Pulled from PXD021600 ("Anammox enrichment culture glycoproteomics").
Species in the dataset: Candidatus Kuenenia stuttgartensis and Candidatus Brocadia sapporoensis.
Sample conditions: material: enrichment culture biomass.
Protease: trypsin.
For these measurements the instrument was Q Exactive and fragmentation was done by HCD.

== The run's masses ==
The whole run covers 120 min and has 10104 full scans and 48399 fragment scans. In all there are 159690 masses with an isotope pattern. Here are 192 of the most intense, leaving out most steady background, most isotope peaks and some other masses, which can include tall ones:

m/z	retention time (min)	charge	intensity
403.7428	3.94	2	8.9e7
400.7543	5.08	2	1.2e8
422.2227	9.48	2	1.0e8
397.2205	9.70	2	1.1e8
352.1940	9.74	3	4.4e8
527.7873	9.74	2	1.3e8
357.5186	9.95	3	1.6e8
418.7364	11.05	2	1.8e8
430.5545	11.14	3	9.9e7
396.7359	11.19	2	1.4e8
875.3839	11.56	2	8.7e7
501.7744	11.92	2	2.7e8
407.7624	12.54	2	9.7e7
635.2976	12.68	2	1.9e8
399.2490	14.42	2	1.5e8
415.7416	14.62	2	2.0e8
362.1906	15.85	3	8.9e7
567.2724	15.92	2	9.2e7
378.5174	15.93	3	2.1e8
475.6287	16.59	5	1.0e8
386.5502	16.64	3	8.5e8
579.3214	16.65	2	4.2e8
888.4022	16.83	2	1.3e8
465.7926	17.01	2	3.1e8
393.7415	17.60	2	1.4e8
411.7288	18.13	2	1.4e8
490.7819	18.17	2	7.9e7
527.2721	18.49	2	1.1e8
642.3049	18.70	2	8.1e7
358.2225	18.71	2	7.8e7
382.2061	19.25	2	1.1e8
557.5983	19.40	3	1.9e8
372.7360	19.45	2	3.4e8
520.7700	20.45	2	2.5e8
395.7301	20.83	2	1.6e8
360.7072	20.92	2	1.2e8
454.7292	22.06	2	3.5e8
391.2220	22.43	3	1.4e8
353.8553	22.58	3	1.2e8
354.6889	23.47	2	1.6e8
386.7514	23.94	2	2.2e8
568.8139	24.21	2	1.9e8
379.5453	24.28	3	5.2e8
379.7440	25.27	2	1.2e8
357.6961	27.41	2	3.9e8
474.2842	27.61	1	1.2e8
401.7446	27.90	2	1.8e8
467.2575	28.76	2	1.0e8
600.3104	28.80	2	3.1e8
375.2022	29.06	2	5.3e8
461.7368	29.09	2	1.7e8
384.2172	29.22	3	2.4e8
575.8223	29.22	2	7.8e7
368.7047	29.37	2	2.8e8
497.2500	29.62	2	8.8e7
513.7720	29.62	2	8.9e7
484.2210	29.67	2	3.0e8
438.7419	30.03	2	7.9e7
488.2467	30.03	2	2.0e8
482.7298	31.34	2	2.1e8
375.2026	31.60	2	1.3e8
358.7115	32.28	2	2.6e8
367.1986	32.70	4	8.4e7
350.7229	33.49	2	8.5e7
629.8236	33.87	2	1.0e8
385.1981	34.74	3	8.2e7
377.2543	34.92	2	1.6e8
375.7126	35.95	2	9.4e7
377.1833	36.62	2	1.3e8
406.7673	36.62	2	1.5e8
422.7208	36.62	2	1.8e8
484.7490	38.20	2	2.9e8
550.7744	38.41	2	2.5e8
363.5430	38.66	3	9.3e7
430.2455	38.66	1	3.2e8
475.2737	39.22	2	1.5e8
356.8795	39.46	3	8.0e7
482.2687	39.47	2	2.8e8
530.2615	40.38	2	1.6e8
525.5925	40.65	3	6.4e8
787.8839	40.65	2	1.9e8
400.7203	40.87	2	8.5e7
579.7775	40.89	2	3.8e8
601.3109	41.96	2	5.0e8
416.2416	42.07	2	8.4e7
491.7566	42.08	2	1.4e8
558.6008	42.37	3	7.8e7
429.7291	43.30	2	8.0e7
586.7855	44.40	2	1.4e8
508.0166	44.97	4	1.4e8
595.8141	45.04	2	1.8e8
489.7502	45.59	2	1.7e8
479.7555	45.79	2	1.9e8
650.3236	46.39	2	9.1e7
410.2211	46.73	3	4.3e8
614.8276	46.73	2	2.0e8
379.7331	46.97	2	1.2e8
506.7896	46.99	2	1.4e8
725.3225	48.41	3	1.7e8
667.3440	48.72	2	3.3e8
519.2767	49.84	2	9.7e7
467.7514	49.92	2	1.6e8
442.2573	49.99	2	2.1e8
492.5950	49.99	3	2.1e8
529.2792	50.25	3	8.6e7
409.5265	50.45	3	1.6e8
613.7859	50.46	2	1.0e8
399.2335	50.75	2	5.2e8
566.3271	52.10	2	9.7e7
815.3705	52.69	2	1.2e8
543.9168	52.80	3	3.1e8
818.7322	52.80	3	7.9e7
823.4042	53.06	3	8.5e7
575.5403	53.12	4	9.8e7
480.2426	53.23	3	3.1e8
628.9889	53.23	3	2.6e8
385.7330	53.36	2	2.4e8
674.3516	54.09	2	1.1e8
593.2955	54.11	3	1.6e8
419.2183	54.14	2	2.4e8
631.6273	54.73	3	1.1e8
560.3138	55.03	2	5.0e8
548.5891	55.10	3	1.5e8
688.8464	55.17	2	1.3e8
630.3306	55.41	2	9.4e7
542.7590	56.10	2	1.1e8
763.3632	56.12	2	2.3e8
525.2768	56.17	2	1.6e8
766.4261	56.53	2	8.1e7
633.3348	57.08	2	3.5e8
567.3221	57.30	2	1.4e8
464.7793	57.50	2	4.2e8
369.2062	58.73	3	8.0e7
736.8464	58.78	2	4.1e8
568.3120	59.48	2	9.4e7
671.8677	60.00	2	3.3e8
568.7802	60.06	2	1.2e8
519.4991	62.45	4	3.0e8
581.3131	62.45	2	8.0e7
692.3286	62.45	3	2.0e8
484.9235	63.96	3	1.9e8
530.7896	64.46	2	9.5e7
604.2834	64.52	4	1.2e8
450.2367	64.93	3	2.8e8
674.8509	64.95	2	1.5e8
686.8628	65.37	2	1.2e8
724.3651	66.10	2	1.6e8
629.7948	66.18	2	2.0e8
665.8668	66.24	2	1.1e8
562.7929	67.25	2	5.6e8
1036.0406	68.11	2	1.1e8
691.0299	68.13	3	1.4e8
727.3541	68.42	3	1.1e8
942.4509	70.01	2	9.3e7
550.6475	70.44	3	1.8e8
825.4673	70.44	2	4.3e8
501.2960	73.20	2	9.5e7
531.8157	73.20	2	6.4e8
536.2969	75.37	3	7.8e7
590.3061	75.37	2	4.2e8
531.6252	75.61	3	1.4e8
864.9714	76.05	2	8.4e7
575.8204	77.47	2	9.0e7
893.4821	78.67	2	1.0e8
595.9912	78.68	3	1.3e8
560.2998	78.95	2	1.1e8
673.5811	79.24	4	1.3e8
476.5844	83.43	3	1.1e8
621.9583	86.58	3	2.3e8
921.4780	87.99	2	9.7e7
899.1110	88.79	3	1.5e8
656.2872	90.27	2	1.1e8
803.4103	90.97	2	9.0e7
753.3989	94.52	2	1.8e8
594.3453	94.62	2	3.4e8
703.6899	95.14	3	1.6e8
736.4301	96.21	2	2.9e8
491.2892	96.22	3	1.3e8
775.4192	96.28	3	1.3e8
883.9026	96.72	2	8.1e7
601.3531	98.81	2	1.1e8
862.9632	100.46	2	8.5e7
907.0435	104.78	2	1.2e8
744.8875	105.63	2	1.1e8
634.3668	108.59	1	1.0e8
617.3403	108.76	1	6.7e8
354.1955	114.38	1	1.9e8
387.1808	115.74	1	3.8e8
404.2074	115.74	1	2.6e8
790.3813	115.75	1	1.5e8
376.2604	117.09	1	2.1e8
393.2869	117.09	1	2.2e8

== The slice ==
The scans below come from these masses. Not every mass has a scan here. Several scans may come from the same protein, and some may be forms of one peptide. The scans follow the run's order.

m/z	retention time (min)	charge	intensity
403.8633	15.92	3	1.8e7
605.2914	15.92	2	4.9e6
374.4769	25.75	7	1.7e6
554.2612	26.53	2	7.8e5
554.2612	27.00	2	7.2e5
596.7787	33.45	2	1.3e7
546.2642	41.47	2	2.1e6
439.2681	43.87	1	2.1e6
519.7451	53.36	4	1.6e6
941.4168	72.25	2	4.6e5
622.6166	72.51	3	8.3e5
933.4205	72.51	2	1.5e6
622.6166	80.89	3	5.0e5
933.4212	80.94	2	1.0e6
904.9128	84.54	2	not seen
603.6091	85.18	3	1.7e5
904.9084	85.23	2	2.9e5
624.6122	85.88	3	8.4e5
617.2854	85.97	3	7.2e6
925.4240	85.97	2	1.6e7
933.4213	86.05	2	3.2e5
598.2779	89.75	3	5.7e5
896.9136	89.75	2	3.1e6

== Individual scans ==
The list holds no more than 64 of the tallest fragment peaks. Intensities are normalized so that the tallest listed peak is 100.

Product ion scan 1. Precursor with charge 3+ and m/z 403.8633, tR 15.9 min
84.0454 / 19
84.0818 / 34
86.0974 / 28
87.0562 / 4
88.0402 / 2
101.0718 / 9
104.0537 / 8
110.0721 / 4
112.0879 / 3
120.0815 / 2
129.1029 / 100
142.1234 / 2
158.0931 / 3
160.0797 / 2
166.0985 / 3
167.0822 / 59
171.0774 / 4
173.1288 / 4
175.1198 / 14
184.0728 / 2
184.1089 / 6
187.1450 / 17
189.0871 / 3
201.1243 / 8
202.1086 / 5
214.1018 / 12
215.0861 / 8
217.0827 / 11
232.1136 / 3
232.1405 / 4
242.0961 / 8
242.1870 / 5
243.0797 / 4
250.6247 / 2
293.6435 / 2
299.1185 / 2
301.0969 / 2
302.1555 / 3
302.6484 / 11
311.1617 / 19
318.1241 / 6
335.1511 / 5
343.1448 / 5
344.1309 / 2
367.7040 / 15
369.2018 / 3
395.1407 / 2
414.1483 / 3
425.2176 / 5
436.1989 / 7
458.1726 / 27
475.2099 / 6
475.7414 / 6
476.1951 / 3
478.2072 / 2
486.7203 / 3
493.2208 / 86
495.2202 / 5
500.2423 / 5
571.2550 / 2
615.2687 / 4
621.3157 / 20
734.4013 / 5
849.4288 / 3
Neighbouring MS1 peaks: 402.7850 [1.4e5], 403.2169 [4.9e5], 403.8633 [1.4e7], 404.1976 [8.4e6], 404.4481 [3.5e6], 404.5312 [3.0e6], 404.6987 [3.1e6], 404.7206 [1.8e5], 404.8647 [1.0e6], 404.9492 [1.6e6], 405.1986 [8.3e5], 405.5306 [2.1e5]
Interpretation: QMTDLKGTC[Carbamidomethyl]R [0.99]
Explained peaks: 84.0454 = immonium Q-NH3, 84.0818 = immonium K-NH3, 86.0974 = immonium L/I, 88.0402 = immonium D, 101.0718 = a1, 104.0537 = immonium M, 112.0879 = immonium R-NH3, 158.0931 = y1-NH3, 175.1198 = y1, 189.0871 = TD-CO internal, 217.0827 = TD internal, 232.1136 = a2, 242.0961 = b2-H2O, 242.1870 = LK internal, 243.0797 = b2-NH3, 302.1555 = y5-H2O²⁺, 302.6484 = y5-NH3²⁺, 311.1617 = y5²⁺, 318.1241 = y2-NH3, 335.1511 = y2, 343.1448 = b3-H2O, 344.1309 = b3-NH3, 367.7040 = y6²⁺, 425.2176 = y7²⁺, 436.1989 = y3, 458.1726 = b4-H2O, 475.2099 = y4-H2O, 475.7414 = y8²⁺, 476.1951 = y4-NH3, 493.2208 = y4, 571.2550 = b5-H2O, 621.3157 = y5, 734.4013 = y6, 849.4288 = y7

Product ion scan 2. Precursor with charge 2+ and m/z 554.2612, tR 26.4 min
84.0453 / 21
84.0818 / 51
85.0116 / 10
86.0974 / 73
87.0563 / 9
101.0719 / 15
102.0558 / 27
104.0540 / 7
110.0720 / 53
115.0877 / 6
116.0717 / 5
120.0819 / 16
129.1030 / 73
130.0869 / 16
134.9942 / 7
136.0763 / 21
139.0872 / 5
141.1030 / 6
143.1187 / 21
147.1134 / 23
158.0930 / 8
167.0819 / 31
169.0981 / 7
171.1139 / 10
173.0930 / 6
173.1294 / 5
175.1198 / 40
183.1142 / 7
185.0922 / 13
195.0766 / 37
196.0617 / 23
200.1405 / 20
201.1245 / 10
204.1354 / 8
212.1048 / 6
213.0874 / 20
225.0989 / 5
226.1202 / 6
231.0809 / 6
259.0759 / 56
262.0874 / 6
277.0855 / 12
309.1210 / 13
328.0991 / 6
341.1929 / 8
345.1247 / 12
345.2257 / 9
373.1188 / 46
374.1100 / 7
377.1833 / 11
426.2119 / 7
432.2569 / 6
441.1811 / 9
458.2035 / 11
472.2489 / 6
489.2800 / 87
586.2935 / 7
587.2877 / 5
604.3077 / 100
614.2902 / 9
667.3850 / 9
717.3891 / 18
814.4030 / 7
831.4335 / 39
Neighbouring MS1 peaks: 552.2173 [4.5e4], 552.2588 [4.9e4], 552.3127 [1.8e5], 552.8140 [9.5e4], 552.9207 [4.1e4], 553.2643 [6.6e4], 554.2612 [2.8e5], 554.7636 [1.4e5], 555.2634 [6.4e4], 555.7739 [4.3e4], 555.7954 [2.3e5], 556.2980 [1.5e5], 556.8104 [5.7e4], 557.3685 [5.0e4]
Interpretation: EM[Oxidation]NIDGSGLR [0.99]
Explained peaks: 84.0453 = immonium E-H2O, 86.0974 = immonium L/I, 87.0563 = immonium N, 102.0558 = a1, 104.0540 = immonium M, 143.1187 = GL-CO internal, 158.0930 = y1-NH3, 171.1139 = GL internal, 175.1198 = y1, 213.0874 = b2-CH4SO, 259.0759 = b2-H2O, 262.0874 = M[Oxidation]N internal, 277.0855 = b2, 345.2257 = y3, 373.1188 = b3-H2O, 432.2569 = y4, 472.2489 = y5-NH3, 489.2800 = y5, 586.2935 = y6-H2O, 587.2877 = y6-NH3, 604.3077 = y6, 717.3891 = y7, 814.4030 = y8-NH3, 831.4335 = y8

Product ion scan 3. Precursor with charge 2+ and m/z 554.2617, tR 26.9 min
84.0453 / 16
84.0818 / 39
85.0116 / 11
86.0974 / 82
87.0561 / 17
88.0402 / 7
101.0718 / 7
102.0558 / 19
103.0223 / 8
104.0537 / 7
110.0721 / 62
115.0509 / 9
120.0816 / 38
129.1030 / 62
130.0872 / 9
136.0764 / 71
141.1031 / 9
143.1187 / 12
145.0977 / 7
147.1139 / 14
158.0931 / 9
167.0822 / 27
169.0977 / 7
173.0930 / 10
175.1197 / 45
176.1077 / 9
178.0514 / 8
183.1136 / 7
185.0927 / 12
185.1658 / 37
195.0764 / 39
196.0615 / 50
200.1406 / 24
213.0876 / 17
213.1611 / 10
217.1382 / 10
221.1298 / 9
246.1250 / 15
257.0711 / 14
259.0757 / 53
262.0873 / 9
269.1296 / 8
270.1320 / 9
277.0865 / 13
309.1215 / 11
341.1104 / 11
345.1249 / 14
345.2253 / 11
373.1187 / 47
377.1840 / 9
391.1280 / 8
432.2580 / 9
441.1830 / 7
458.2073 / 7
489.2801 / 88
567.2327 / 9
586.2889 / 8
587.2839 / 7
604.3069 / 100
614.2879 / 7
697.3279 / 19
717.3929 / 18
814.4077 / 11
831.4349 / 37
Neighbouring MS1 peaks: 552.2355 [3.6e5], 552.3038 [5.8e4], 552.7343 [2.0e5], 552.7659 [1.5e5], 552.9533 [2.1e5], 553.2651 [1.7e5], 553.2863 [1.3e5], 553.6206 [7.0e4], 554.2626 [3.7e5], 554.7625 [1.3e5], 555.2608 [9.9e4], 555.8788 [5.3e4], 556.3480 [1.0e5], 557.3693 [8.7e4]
The same precursor as scan 2 and at about the same time. The peaks in common include that scan's b2, y1, y3, y4, y5, y6, y7 and y8.
Interpretation: EM[Oxidation]NIDGSGLR [0.99]
Explained peaks: 84.0453 = immonium E-H2O, 86.0974 = immonium L/I, 87.0561 = immonium N, 88.0402 = immonium D, 102.0558 = a1, 104.0537 = immonium M, 158.0931 = y1-NH3, 175.1197 = y1, 213.0876 = b2-CH4SO, 259.0757 = b2-H2O, 262.0873 = M[Oxidation]N internal, 277.0865 = b2, 345.2253 = y3, 373.1187 = b3-H2O, 391.1280 = b3, 432.2580 = y4, 489.2801 = y5, 587.2839 = y6-NH3, 604.3069 = y6, 717.3929 = y7, 814.4077 = y8-NH3, 831.4349 = y8

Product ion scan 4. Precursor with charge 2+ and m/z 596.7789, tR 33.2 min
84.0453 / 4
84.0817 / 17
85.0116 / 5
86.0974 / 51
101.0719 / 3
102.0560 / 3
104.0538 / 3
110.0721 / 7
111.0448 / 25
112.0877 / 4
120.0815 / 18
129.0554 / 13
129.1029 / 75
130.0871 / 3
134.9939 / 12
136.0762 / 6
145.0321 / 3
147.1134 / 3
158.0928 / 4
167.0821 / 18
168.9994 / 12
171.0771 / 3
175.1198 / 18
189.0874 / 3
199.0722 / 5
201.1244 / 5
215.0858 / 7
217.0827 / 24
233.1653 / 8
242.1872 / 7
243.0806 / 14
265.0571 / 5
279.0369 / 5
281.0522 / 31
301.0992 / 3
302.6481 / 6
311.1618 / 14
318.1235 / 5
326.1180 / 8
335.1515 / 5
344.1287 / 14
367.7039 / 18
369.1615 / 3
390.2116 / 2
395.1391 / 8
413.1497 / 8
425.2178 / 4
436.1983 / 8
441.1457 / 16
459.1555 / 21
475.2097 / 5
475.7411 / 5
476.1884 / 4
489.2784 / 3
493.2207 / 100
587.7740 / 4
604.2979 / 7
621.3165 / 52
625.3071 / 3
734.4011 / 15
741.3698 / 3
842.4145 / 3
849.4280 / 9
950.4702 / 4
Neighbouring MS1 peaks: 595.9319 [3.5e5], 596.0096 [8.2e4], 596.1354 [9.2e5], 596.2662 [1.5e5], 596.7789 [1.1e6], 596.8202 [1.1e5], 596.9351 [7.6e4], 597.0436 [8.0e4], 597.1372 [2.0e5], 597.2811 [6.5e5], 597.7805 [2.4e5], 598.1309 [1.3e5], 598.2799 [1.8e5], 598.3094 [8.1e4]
Against scan 1, the neutral mass is about 17.02 Da lighter. Shared peaks include that scan's y4, y5, y5²⁺, y6, y6²⁺, y7, y7²⁺ and y8²⁺.
Interpretation: [Gln->pyro-Glu]-QMTDLKGTC[Carbamidomethyl]R [0.99]
Explained peaks: 84.0453 = a1, 84.0817 = immonium K-NH3, 86.0974 = immonium L/I, 101.0719 = immonium Q, 104.0538 = immonium M, 112.0877 = immonium R-NH3, 158.0928 = y1-NH3, 175.1198 = y1, 189.0874 = TD-CO internal, 199.0722 = TD-H2O internal, 215.0858 = a2, 217.0827 = TD internal, 242.1872 = LK internal, 243.0806 = b2, 302.6481 = y5-NH3²⁺, 311.1618 = y5²⁺, 318.1235 = y2-NH3, 326.1180 = b3-H2O, 335.1515 = y2, 344.1287 = b3, 367.7039 = y6²⁺, 425.2178 = y7²⁺, 436.1983 = y3, 441.1457 = b4-H2O, 459.1555 = b4, 475.2097 = y4-H2O, 475.7411 = y8²⁺, 493.2207 = y4, 587.7740 = prec-H2O²⁺, 621.3165 = y5, 734.4011 = y6, 849.4280 = y7, 950.4702 = y8

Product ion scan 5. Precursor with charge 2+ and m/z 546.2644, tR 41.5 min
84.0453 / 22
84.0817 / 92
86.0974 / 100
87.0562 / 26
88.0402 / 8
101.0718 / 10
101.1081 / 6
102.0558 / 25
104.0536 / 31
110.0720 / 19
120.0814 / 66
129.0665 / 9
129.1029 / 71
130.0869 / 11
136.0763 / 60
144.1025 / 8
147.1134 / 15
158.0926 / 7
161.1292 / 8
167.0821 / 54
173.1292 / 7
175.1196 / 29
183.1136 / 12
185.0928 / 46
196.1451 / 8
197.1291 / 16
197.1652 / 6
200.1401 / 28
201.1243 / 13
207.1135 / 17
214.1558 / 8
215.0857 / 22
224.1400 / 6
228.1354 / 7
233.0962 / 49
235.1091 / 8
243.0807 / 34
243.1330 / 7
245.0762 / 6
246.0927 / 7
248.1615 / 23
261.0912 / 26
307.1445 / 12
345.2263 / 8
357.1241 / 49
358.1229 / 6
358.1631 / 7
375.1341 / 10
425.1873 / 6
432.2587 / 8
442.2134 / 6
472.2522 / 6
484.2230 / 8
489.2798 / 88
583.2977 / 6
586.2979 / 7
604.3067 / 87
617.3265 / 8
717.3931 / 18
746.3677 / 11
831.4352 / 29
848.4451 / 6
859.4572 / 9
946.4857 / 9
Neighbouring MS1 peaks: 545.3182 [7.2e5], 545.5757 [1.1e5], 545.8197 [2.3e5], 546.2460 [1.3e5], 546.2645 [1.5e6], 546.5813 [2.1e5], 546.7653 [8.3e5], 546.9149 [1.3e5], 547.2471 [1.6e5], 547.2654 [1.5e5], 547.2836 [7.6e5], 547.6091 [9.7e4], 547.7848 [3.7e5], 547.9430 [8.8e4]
Compared with scan 2, this peptide measures about 15.99 Da lighter. Shared peaks include that scan's y1, y3, y4, y5, y6, y7 and y8. Shifted by that mass: that scan's b2 to 261.0912.
Interpretation: EMNIDGSGLR [0.99]
Explained peaks: 84.0453 = immonium E-H2O, 86.0974 = immonium L/I, 87.0562 = immonium N, 88.0402 = immonium D, 102.0558 = a1, 104.0536 = immonium M, 158.0926 = y1-NH3, 175.1196 = y1, 200.1401 = NI-CO internal, 228.1354 = NI internal, 233.0962 = a2, 243.0807 = b2-H2O, 246.0927 = MN internal, 261.0912 = b2, 345.2263 = y3, 357.1241 = b3-H2O, 375.1341 = b3, 432.2587 = y4, 472.2522 = y5-NH3, 489.2798 = y5, 586.2979 = y6-H2O, 604.3067 = y6, 717.3931 = y7, 831.4352 = y8

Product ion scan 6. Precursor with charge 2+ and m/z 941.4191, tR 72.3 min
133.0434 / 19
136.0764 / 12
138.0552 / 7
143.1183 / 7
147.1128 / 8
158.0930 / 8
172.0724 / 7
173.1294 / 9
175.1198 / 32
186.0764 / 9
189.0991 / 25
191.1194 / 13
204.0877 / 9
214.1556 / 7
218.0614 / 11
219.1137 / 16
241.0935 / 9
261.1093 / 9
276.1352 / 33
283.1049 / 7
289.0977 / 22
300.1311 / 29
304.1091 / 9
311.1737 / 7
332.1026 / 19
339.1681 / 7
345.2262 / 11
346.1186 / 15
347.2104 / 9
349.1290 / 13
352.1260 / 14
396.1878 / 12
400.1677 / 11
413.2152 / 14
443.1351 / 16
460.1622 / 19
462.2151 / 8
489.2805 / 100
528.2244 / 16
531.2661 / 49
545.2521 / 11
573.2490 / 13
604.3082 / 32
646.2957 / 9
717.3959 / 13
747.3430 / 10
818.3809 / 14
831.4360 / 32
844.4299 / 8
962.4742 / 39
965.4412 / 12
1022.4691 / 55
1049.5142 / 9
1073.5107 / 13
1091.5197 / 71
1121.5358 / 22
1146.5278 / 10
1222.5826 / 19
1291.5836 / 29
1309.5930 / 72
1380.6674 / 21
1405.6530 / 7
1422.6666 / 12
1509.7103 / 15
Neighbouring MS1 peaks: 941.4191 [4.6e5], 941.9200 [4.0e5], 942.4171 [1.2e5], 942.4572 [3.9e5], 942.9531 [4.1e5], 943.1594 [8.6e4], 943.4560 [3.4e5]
Against scan 5, this peptide measures about 790.31 Da heavier. Recurring here: that scan's y1, y3, y5, y6, y7 and y8.
Interpretation: GGGC[Carbamidomethyl]QIW[Dioxidation]EMNIDGSGLR [0.90]
Explained peaks: 133.0434 = immonium C(cam), 158.0930 = y1-NH3, 172.0724 = b3, 175.1198 = y1, 218.0614 = GC[Carbamidomethyl] internal, 289.0977 = C[Carbamidomethyl]Q internal, 304.1091 = a4, 332.1026 = b4, 345.2262 = y3, 346.1186 = GC[Carbamidomethyl]Q internal, 443.1351 = b5-NH3, 460.1622 = b5, 489.2805 = y5, 545.2521 = a6, 573.2490 = b6, 604.3082 = y6, 646.2957 = y11-H2O²⁺, 717.3959 = y7, 831.4360 = y8, 962.4742 = y9, 1073.5107 = y10-H2O, 1091.5197 = y10, 1291.5836 = y11-H2O, 1309.5930 = y11, 1405.6530 = y12-NH3, 1422.6666 = y12

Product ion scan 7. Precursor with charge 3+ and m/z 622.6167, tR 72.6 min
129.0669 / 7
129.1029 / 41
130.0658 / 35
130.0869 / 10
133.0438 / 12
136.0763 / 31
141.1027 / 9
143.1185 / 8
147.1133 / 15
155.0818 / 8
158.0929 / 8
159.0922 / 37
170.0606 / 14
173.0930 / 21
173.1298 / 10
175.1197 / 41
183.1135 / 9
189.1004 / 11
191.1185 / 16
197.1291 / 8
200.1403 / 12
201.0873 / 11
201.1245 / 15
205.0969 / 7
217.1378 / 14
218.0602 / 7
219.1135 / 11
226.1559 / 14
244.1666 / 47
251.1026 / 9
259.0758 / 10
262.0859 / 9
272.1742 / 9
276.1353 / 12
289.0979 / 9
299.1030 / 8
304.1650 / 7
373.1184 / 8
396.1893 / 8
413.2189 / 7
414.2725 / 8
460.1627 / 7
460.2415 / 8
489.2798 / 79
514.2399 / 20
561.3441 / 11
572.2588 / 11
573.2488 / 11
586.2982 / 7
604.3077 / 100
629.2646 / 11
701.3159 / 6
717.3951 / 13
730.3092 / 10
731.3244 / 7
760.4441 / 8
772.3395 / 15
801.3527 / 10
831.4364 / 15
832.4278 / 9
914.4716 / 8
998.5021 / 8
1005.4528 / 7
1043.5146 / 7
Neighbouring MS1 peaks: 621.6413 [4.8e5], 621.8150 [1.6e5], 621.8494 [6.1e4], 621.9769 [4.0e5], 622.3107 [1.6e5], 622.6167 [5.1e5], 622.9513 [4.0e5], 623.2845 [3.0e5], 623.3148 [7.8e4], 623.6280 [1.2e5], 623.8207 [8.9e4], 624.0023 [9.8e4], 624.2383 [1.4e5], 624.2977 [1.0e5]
Against scan 3, this peptide measures about 758.32 Da heavier. The peaks in common include that scan's y1, y5, y6, y7 and y8.
Interpretation: GGGC[Carbamidomethyl]QIWEM[Oxidation]NIDGSGLR [0.90]
Explained peaks: 133.0438 = immonium C(cam), 158.0929 = y1-NH3, 159.0922 = immonium W, 175.1197 = y1, 460.1627 = b5, 489.2798 = y5, 573.2488 = b6, 586.2982 = y6-H2O, 604.3077 = y6, 717.3951 = y7, 831.4364 = y8, 914.4716 = y9-CH4SO, 1043.5146 = y10-CH4SO

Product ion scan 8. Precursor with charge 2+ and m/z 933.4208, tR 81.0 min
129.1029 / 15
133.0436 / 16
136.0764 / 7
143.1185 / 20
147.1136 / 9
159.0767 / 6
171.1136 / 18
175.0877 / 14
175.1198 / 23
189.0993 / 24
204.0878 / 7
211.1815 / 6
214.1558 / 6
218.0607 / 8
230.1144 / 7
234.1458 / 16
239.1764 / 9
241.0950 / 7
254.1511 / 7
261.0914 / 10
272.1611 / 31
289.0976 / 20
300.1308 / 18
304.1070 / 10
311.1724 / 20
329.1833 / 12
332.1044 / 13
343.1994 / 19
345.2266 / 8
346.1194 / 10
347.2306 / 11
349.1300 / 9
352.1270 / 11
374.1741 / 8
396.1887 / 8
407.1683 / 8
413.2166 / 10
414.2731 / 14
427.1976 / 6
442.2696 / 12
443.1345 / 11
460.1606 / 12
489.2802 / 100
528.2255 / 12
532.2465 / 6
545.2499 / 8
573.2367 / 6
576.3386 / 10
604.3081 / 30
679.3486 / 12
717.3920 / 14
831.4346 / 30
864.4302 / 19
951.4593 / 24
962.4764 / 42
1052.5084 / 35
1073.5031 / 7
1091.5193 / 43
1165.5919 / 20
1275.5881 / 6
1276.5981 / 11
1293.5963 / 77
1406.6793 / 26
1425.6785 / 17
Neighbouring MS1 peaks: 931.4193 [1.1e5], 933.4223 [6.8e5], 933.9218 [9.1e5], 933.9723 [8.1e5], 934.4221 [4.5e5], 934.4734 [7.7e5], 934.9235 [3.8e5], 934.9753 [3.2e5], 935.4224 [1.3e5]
Same neutral mass as scan 7, in a different charge state, but 8 min later. A modification may sit on another residue here, which would move the fragments between the two sites. The peaks in common include scan 7's b5, y1, y5, y6, y7 and y8.
Interpretation: GGGC[Carbamidomethyl]QIW[Oxidation]EMNIDGSGLR [0.99]
Explained peaks: 133.0436 = immonium C(cam), 143.1185 = GL-CO internal, 171.1136 = GL internal, 175.1198 = y1, 218.0607 = GC[Carbamidomethyl] internal, 261.0914 = EM internal, 289.0976 = C[Carbamidomethyl]Q internal, 304.1070 = a4, 332.1044 = b4, 345.2266 = y3, 346.1194 = GC[Carbamidomethyl]Q internal, 443.1345 = b5-NH3, 460.1606 = b5, 489.2802 = y5, 604.3081 = y6, 717.3920 = y7, 831.4346 = y8, 962.4764 = y9, 1073.5031 = y10-H2O, 1091.5193 = y10, 1275.5881 = y11-H2O, 1293.5963 = y11, 1406.6793 = y12

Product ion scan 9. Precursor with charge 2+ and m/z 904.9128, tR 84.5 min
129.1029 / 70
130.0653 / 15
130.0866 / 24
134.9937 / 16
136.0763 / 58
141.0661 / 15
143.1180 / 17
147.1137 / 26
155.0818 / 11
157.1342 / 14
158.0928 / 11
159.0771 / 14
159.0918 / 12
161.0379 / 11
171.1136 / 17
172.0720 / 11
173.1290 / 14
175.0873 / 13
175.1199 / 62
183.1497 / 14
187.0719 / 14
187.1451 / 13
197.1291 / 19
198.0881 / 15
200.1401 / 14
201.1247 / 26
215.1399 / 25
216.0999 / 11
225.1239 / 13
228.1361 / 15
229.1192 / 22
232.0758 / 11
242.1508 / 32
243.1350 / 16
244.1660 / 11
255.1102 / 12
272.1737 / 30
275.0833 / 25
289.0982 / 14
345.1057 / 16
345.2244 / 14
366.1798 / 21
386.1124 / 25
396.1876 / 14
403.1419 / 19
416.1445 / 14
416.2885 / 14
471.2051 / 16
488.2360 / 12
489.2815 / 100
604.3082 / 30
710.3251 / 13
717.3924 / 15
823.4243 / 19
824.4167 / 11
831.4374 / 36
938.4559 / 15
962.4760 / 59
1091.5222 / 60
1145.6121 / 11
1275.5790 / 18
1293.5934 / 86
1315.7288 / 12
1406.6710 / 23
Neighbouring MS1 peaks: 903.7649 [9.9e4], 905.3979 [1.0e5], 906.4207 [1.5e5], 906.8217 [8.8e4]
Compared with scan 8, this peptide measures about 57.02 Da lighter. Shared peaks include that scan's y5, y6, y7, y8, y9, y10, y11 and y12. Moved by the same mass: scan 8's b4 to 275.0833, b5 to 403.1419.
Interpretation: GGGCQIW[Oxidation]EMNIDGSGLR [0.99]
Explained peaks: 143.1180 = GL-CO internal, 158.0928 = y1-NH3, 159.0918 = immonium W, 161.0379 = GC internal, 171.1136 = GL internal, 172.0720 = b3, 175.1199 = y1, 200.1401 = NI-CO internal, 201.1247 = ID-CO internal, 228.1361 = NI internal, 229.1192 = ID internal, 232.0758 = CQ internal, 242.1508 = QI internal, 275.0833 = b4, 289.0982 = GCQ internal, 345.2244 = y3, 386.1124 = b5-NH3, 403.1419 = b5, 489.2815 = y5, 604.3082 = y6, 717.3924 = y7, 831.4374 = y8, 962.4760 = y9, 1091.5222 = y10, 1275.5790 = y11-H2O, 1293.5934 = y11, 1406.6710 = y12

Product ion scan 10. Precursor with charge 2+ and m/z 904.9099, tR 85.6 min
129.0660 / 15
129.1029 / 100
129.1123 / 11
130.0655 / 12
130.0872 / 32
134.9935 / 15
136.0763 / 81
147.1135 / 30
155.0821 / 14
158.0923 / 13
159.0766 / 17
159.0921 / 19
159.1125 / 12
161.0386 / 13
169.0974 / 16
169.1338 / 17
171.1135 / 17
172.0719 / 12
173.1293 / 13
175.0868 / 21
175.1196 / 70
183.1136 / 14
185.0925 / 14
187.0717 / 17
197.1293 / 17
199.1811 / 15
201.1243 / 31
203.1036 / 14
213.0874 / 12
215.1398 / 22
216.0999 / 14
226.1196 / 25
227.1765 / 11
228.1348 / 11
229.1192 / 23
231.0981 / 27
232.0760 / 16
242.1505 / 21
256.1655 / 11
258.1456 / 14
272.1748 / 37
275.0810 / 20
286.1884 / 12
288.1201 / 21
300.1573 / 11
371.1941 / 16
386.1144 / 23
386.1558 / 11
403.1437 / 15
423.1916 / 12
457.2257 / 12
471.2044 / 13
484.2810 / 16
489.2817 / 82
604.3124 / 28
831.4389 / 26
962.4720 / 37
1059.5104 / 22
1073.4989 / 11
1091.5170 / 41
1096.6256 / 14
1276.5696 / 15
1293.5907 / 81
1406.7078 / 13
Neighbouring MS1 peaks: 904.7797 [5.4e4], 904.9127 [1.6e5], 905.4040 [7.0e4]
The same precursor as scan 9. Shared peaks include scan 9's b5, y1, y5, y6, y8, y9, y10 and y11.
Interpretation: GGGCQIW[Oxidation]EMNIDGSGLR [0.99]
Explained peaks: 129.1123 = immonium R, 158.0923 = y1-NH3, 159.0921 = immonium W, 172.0719 = b3, 175.1196 = y1, 258.1456 = SGL internal, 275.0810 = b4, 386.1144 = b5-NH3, 403.1437 = b5, 489.2817 = y5, 604.3124 = y6, 831.4389 = y8, 962.4720 = y9, 1073.4989 = y10-H2O, 1091.5170 = y10, 1276.5696 = y11-NH3, 1293.5907 = y11

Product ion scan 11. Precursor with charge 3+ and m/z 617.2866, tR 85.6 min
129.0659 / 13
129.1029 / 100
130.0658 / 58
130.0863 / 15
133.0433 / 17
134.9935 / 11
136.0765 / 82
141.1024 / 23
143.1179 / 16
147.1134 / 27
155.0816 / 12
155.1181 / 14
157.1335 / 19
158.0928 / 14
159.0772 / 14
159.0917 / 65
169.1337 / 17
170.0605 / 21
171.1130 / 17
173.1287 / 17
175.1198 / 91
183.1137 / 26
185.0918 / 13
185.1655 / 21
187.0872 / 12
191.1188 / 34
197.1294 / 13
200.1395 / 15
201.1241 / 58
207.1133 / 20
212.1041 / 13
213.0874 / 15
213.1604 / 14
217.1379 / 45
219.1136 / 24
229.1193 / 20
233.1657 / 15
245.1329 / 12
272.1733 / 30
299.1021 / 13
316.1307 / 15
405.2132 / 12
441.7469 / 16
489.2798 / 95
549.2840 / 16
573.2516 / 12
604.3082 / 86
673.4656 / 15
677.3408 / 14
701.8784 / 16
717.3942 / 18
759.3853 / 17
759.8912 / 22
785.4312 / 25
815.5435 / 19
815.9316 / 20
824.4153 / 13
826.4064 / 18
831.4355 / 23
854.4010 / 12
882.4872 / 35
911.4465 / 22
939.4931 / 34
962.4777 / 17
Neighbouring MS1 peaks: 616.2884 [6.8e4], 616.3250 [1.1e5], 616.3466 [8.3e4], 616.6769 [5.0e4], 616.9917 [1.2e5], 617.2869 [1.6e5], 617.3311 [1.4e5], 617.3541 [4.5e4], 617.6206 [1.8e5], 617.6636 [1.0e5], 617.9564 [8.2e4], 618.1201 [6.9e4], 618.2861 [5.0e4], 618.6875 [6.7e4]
Relative to scan 8, the neutral mass is about 15.99 Da lighter. Shared peaks include that scan's y1, y5, y6, y7, y8 and y9.
Interpretation: GGGC[Carbamidomethyl]QIWEMNIDGSGLR [0.90]
Explained peaks: 133.0433 = immonium C(cam), 158.0928 = y1-NH3, 159.0917 = immonium W, 175.1198 = y1, 489.2798 = y5, 573.2516 = b6, 604.3082 = y6, 717.3942 = y7, 831.4355 = y8, 962.4777 = y9

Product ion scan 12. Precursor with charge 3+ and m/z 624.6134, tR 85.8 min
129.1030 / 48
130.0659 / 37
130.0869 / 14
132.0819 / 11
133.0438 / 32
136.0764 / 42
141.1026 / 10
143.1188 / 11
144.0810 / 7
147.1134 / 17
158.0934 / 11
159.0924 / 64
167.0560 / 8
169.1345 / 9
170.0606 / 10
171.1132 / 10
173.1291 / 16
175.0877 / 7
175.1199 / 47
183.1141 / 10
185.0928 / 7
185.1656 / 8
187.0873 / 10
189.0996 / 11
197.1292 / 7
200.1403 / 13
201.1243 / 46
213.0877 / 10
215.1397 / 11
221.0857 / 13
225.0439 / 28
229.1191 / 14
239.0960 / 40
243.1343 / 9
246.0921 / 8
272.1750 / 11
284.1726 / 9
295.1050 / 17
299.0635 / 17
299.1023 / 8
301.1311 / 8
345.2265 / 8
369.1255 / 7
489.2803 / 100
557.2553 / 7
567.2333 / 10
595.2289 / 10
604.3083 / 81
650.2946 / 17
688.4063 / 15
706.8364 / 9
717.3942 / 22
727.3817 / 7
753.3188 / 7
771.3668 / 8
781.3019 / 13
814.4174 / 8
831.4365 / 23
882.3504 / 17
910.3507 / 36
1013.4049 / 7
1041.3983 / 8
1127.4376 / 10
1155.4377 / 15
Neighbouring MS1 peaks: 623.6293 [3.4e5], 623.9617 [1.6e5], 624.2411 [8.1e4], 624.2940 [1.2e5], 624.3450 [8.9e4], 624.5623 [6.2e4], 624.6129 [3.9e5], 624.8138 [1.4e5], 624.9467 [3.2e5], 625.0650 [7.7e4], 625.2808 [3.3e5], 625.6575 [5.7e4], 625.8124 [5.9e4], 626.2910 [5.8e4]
Against scan 11, the neutral mass is about 21.98 Da heavier. The peaks in common include that scan's y1, y5, y6, y7 and y8.
Interpretation: GGGC[Carbamidomethyl]QIWEMNIDGSGLR plus a sodium ion in place of a proton (+21.982 Da), site not determined [0.90]
Explained peaks: 133.0438 = immonium C(cam), 158.0934 = y1-NH3, 159.0924 = immonium W, 175.1199 = y1, 345.2265 = y3, 489.2803 = y5, 557.2553 = y10²⁺, 604.3083 = y6, 650.2946 = y11²⁺, 706.8364 = y12²⁺, 717.3942 = y7, 814.4174 = y8-NH3, 831.4365 = y8, 910.3507 = b8, 1013.4049 = a9, 1041.3983 = b9, 1127.4376 = a10, 1155.4377 = b10

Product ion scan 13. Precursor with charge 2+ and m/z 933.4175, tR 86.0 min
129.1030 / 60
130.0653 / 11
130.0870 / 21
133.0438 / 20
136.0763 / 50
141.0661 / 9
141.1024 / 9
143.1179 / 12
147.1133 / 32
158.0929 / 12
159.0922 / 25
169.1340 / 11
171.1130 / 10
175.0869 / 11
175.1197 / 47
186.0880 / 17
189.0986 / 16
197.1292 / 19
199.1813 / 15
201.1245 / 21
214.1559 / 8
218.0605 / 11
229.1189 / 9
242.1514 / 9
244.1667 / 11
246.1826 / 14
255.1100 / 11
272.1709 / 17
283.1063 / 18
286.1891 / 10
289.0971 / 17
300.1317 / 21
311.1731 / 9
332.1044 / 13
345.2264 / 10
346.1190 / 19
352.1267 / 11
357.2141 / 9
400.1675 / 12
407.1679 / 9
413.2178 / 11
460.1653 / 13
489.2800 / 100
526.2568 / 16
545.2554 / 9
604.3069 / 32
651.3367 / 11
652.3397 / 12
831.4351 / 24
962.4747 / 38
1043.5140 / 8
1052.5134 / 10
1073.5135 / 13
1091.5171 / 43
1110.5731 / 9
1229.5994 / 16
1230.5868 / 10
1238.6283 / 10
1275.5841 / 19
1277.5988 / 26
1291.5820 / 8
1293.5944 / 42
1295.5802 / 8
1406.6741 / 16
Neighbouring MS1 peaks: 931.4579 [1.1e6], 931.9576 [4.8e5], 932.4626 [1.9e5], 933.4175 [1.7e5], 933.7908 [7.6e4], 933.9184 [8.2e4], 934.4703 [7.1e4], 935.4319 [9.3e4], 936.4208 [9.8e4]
The same precursor as scan 8, but 5 min later. The peaks in common include scan 8's y3, y5, y6, y8, y9, y10, y11 and y12.
Interpretation: GGGC[Carbamidomethyl]QIW[Oxidation]EMNIDGSGLR [0.99]
Explained peaks: 133.0438 = immonium C(cam), 158.0929 = y1-NH3, 159.0922 = immonium W, 175.1197 = y1, 332.1044 = b4, 345.2264 = y3, 346.1190 = GC[Carbamidomethyl]Q internal, 460.1653 = b5, 489.2800 = y5, 604.3069 = y6, 831.4351 = y8, 962.4747 = y9, 1073.5135 = y10-H2O, 1091.5171 = y10, 1275.5841 = y11-H2O, 1293.5944 = y11, 1406.6741 = y12

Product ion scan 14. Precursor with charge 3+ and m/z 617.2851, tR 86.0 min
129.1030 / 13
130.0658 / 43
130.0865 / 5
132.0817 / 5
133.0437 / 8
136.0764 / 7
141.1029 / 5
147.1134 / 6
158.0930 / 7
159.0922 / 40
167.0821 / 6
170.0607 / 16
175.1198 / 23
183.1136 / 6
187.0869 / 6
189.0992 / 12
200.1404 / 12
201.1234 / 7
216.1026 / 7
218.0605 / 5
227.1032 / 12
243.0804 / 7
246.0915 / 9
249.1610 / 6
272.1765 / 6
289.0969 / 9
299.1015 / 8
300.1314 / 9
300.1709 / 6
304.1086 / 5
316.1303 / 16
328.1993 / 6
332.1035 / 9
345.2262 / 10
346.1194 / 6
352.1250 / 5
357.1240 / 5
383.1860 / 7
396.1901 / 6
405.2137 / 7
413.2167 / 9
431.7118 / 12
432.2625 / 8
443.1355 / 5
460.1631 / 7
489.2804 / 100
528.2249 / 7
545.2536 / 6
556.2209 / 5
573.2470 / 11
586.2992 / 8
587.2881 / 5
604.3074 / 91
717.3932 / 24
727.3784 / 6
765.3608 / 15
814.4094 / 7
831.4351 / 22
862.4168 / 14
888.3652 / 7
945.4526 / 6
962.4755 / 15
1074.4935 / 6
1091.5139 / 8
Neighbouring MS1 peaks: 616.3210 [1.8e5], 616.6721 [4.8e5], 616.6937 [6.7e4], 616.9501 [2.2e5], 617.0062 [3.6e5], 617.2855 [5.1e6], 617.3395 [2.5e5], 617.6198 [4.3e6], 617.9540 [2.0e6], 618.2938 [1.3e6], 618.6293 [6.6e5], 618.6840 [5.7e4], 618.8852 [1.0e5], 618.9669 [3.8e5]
The same precursor as scan 11 and at about the same time. The peaks in common include that scan's b6, y1, y5, y6, y7, y8 and y9.
Interpretation: GGGC[Carbamidomethyl]QIWEMNIDGSGLR [0.99]
Explained peaks: 133.0437 = immonium C(cam), 158.0930 = y1-NH3, 159.0922 = immonium W, 175.1198 = y1, 218.0605 = GC[Carbamidomethyl] internal, 246.0915 = MN internal, 272.1765 = IW-CO internal, 289.0969 = C[Carbamidomethyl]Q internal, 300.1709 = IW internal, 304.1086 = a4, 316.1303 = WE internal, 328.1993 = y3-NH3, 332.1035 = b4, 345.2262 = y3, 346.1194 = GC[Carbamidomethyl]Q internal, 432.2625 = y4, 443.1355 = b5-NH3, 460.1631 = b5, 489.2804 = y5, 545.2536 = a6, 556.2209 = b6-NH3, 573.2470 = b6, 586.2992 = y6-H2O, 604.3074 = y6, 717.3932 = y7, 814.4094 = y8-NH3, 831.4351 = y8, 888.3652 = b8, 945.4526 = y9-NH3, 962.4755 = y9, 1074.4935 = y10-NH3, 1091.5139 = y10

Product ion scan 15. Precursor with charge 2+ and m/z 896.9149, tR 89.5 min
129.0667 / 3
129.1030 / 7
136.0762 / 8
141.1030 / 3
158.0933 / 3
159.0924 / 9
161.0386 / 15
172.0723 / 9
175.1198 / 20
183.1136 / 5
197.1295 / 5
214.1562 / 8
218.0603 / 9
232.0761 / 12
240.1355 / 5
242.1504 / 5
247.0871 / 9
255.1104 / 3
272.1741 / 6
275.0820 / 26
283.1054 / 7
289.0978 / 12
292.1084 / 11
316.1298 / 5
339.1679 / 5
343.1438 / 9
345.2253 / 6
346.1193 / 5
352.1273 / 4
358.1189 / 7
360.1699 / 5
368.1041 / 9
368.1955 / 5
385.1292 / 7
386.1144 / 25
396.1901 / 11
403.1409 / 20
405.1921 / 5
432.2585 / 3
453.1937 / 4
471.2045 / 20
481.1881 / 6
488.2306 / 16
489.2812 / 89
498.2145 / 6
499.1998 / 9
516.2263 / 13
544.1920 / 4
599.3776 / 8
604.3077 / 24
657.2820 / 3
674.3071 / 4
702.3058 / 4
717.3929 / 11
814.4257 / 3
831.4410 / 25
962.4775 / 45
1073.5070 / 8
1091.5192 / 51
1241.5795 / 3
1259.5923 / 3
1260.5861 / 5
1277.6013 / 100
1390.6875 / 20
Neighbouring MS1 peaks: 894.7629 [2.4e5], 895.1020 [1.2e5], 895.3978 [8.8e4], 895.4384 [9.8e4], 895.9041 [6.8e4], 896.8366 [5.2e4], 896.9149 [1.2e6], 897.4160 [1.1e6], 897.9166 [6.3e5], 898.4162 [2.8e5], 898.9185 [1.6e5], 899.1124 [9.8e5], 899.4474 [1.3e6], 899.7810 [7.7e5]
Compared with scan 14, this peptide measures about 57.02 Da lighter. Shared peaks include scan 14's y3, y4, y5, y6, y7, y8, y9 and y10. Shifted by that mass: scan 14's b4 to 275.0820, b5 to 403.1409, b6 to 516.2263.
Interpretation: GGGCQIWEMNIDGSGLR [0.99]
Explained peaks: 158.0933 = y1-NH3, 159.0924 = immonium W, 161.0386 = GC internal, 172.0723 = b3, 175.1198 = y1, 214.1562 = QI-CO internal, 218.0603 = GGC internal, 232.0761 = CQ internal, 242.1504 = QI internal, 247.0871 = a4, 275.0820 = b4, 289.0978 = GCQ internal, 316.1298 = WE internal, 345.2253 = y3, 346.1193 = GGCQ internal, 385.1292 = b5-H2O, 386.1144 = b5-NH3, 403.1409 = b5, 432.2585 = y4, 488.2306 = a6, 489.2812 = y5, 498.2145 = b6-H2O, 499.1998 = b6-NH3, 516.2263 = b6, 604.3077 = y6, 674.3071 = a7, 702.3058 = b7, 717.3929 = y7, 831.4410 = y8, 962.4775 = y9, 1073.5070 = y10-H2O, 1091.5192 = y10, 1259.5923 = y11-H2O, 1260.5861 = y11-H2O 13C, 1277.6013 = y11, 1390.6875 = y12

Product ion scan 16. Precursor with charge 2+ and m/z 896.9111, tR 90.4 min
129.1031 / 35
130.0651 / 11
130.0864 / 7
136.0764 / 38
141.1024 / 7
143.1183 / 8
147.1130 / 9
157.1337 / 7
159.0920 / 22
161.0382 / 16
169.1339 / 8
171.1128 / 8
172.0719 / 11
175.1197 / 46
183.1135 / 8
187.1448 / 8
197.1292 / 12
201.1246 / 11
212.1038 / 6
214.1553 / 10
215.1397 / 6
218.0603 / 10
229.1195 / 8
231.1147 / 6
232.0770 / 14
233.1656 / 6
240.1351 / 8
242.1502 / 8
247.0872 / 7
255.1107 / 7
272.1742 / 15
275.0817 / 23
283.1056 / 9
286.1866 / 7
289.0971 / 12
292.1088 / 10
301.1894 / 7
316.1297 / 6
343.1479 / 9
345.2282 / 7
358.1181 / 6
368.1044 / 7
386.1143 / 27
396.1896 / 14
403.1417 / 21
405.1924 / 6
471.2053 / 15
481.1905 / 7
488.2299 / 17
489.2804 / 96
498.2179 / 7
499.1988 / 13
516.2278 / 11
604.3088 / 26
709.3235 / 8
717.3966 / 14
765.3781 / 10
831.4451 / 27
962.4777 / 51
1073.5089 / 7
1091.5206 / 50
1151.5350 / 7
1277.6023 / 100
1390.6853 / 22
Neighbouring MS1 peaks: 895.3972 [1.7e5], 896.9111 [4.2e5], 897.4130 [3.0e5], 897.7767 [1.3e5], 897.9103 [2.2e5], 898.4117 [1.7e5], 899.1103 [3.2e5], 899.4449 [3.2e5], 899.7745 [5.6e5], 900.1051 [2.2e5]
Same precursor as scan 15. Recurring here: that scan's y3, y5, y6, y7, y9, y10, y11 and y12.
Interpretation: GGGCQIWEMNIDGSGLR [0.99]
Explained peaks: 143.1183 = GL-CO internal, 159.0920 = immonium W, 161.0382 = GC internal, 171.1128 = GL internal, 172.0719 = b3, 175.1197 = y1, 201.1246 = ID-CO internal, 214.1553 = QI-CO internal, 218.0603 = GGC internal, 229.1195 = ID internal, 232.0770 = CQ internal, 242.1502 = QI internal, 247.0872 = a4, 275.0817 = b4, 289.0971 = GCQ internal, 316.1297 = WE internal, 345.2282 = y3, 386.1143 = b5-NH3, 403.1417 = b5, 488.2299 = a6, 489.2804 = y5, 498.2179 = b6-H2O, 499.1988 = b6-NH3, 516.2278 = b6, 604.3088 = y6, 717.3966 = y7, 962.4777 = y9, 1073.5089 = y10-H2O, 1091.5206 = y10, 1277.6023 = y11, 1390.6853 = y12

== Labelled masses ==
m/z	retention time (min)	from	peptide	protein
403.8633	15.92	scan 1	QMTDLKGTC[Carbamidomethyl]R	kuste2861
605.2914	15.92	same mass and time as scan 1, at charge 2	QMTDLKGTC[Carbamidomethyl]R	kuste2861
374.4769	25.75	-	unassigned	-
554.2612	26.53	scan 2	EM[Oxidation]NIDGSGLR	kuste2861
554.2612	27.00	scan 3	EM[Oxidation]NIDGSGLR	kuste2861
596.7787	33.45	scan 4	[Gln->pyro-Glu]-QMTDLKGTC[Carbamidomethyl]R	kuste2861
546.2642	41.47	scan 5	EMNIDGSGLR	kuste2861
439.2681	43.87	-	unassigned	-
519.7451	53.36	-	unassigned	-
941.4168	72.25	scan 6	GGGC[Carbamidomethyl]QIW[Dioxidation]EMNIDGSGLR	kuste2861
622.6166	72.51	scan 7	GGGC[Carbamidomethyl]QIWEM[Oxidation]NIDGSGLR	kuste2861
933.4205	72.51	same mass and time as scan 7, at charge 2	GGGC[Carbamidomethyl]QIWEM[Oxidation]NIDGSGLR	kuste2861
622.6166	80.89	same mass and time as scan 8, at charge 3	GGGC[Carbamidomethyl]QIW[Oxidation]EMNIDGSGLR	kuste2861
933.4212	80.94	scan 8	GGGC[Carbamidomethyl]QIW[Oxidation]EMNIDGSGLR	kuste2861
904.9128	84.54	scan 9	GGGCQIW[Oxidation]EMNIDGSGLR	kuste2861
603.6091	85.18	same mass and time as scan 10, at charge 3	GGGCQIW[Oxidation]EMNIDGSGLR	kuste2861
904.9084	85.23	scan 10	GGGCQIW[Oxidation]EMNIDGSGLR	kuste2861
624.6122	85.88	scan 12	GGGC[Carbamidomethyl]QIWEMNIDGSGLR and a sodium ion in place of a proton (+21.982 Da), position not fixed by the fragments	kuste2861
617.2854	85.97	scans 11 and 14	GGGC[Carbamidomethyl]QIWEMNIDGSGLR	kuste2861
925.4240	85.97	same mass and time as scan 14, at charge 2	GGGC[Carbamidomethyl]QIWEMNIDGSGLR	kuste2861
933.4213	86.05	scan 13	GGGC[Carbamidomethyl]QIW[Oxidation]EMNIDGSGLR	kuste2861
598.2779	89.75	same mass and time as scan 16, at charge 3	GGGCQIWEMNIDGSGLR	kuste2861
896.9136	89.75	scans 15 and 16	GGGCQIWEMNIDGSGLR	kuste2861

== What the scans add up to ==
- Scans 1, 2, 3, 4, 5, 6, 7, 8, 9, 10, 11, 12, 13, 14, 15 and 16: 3 peptides of Hydrazine synthase subunit alpha (kuste2861, Q1Q0T2, Kuenenia stuttgartiensis). These scans cover residues 127-153 of its 809 residues.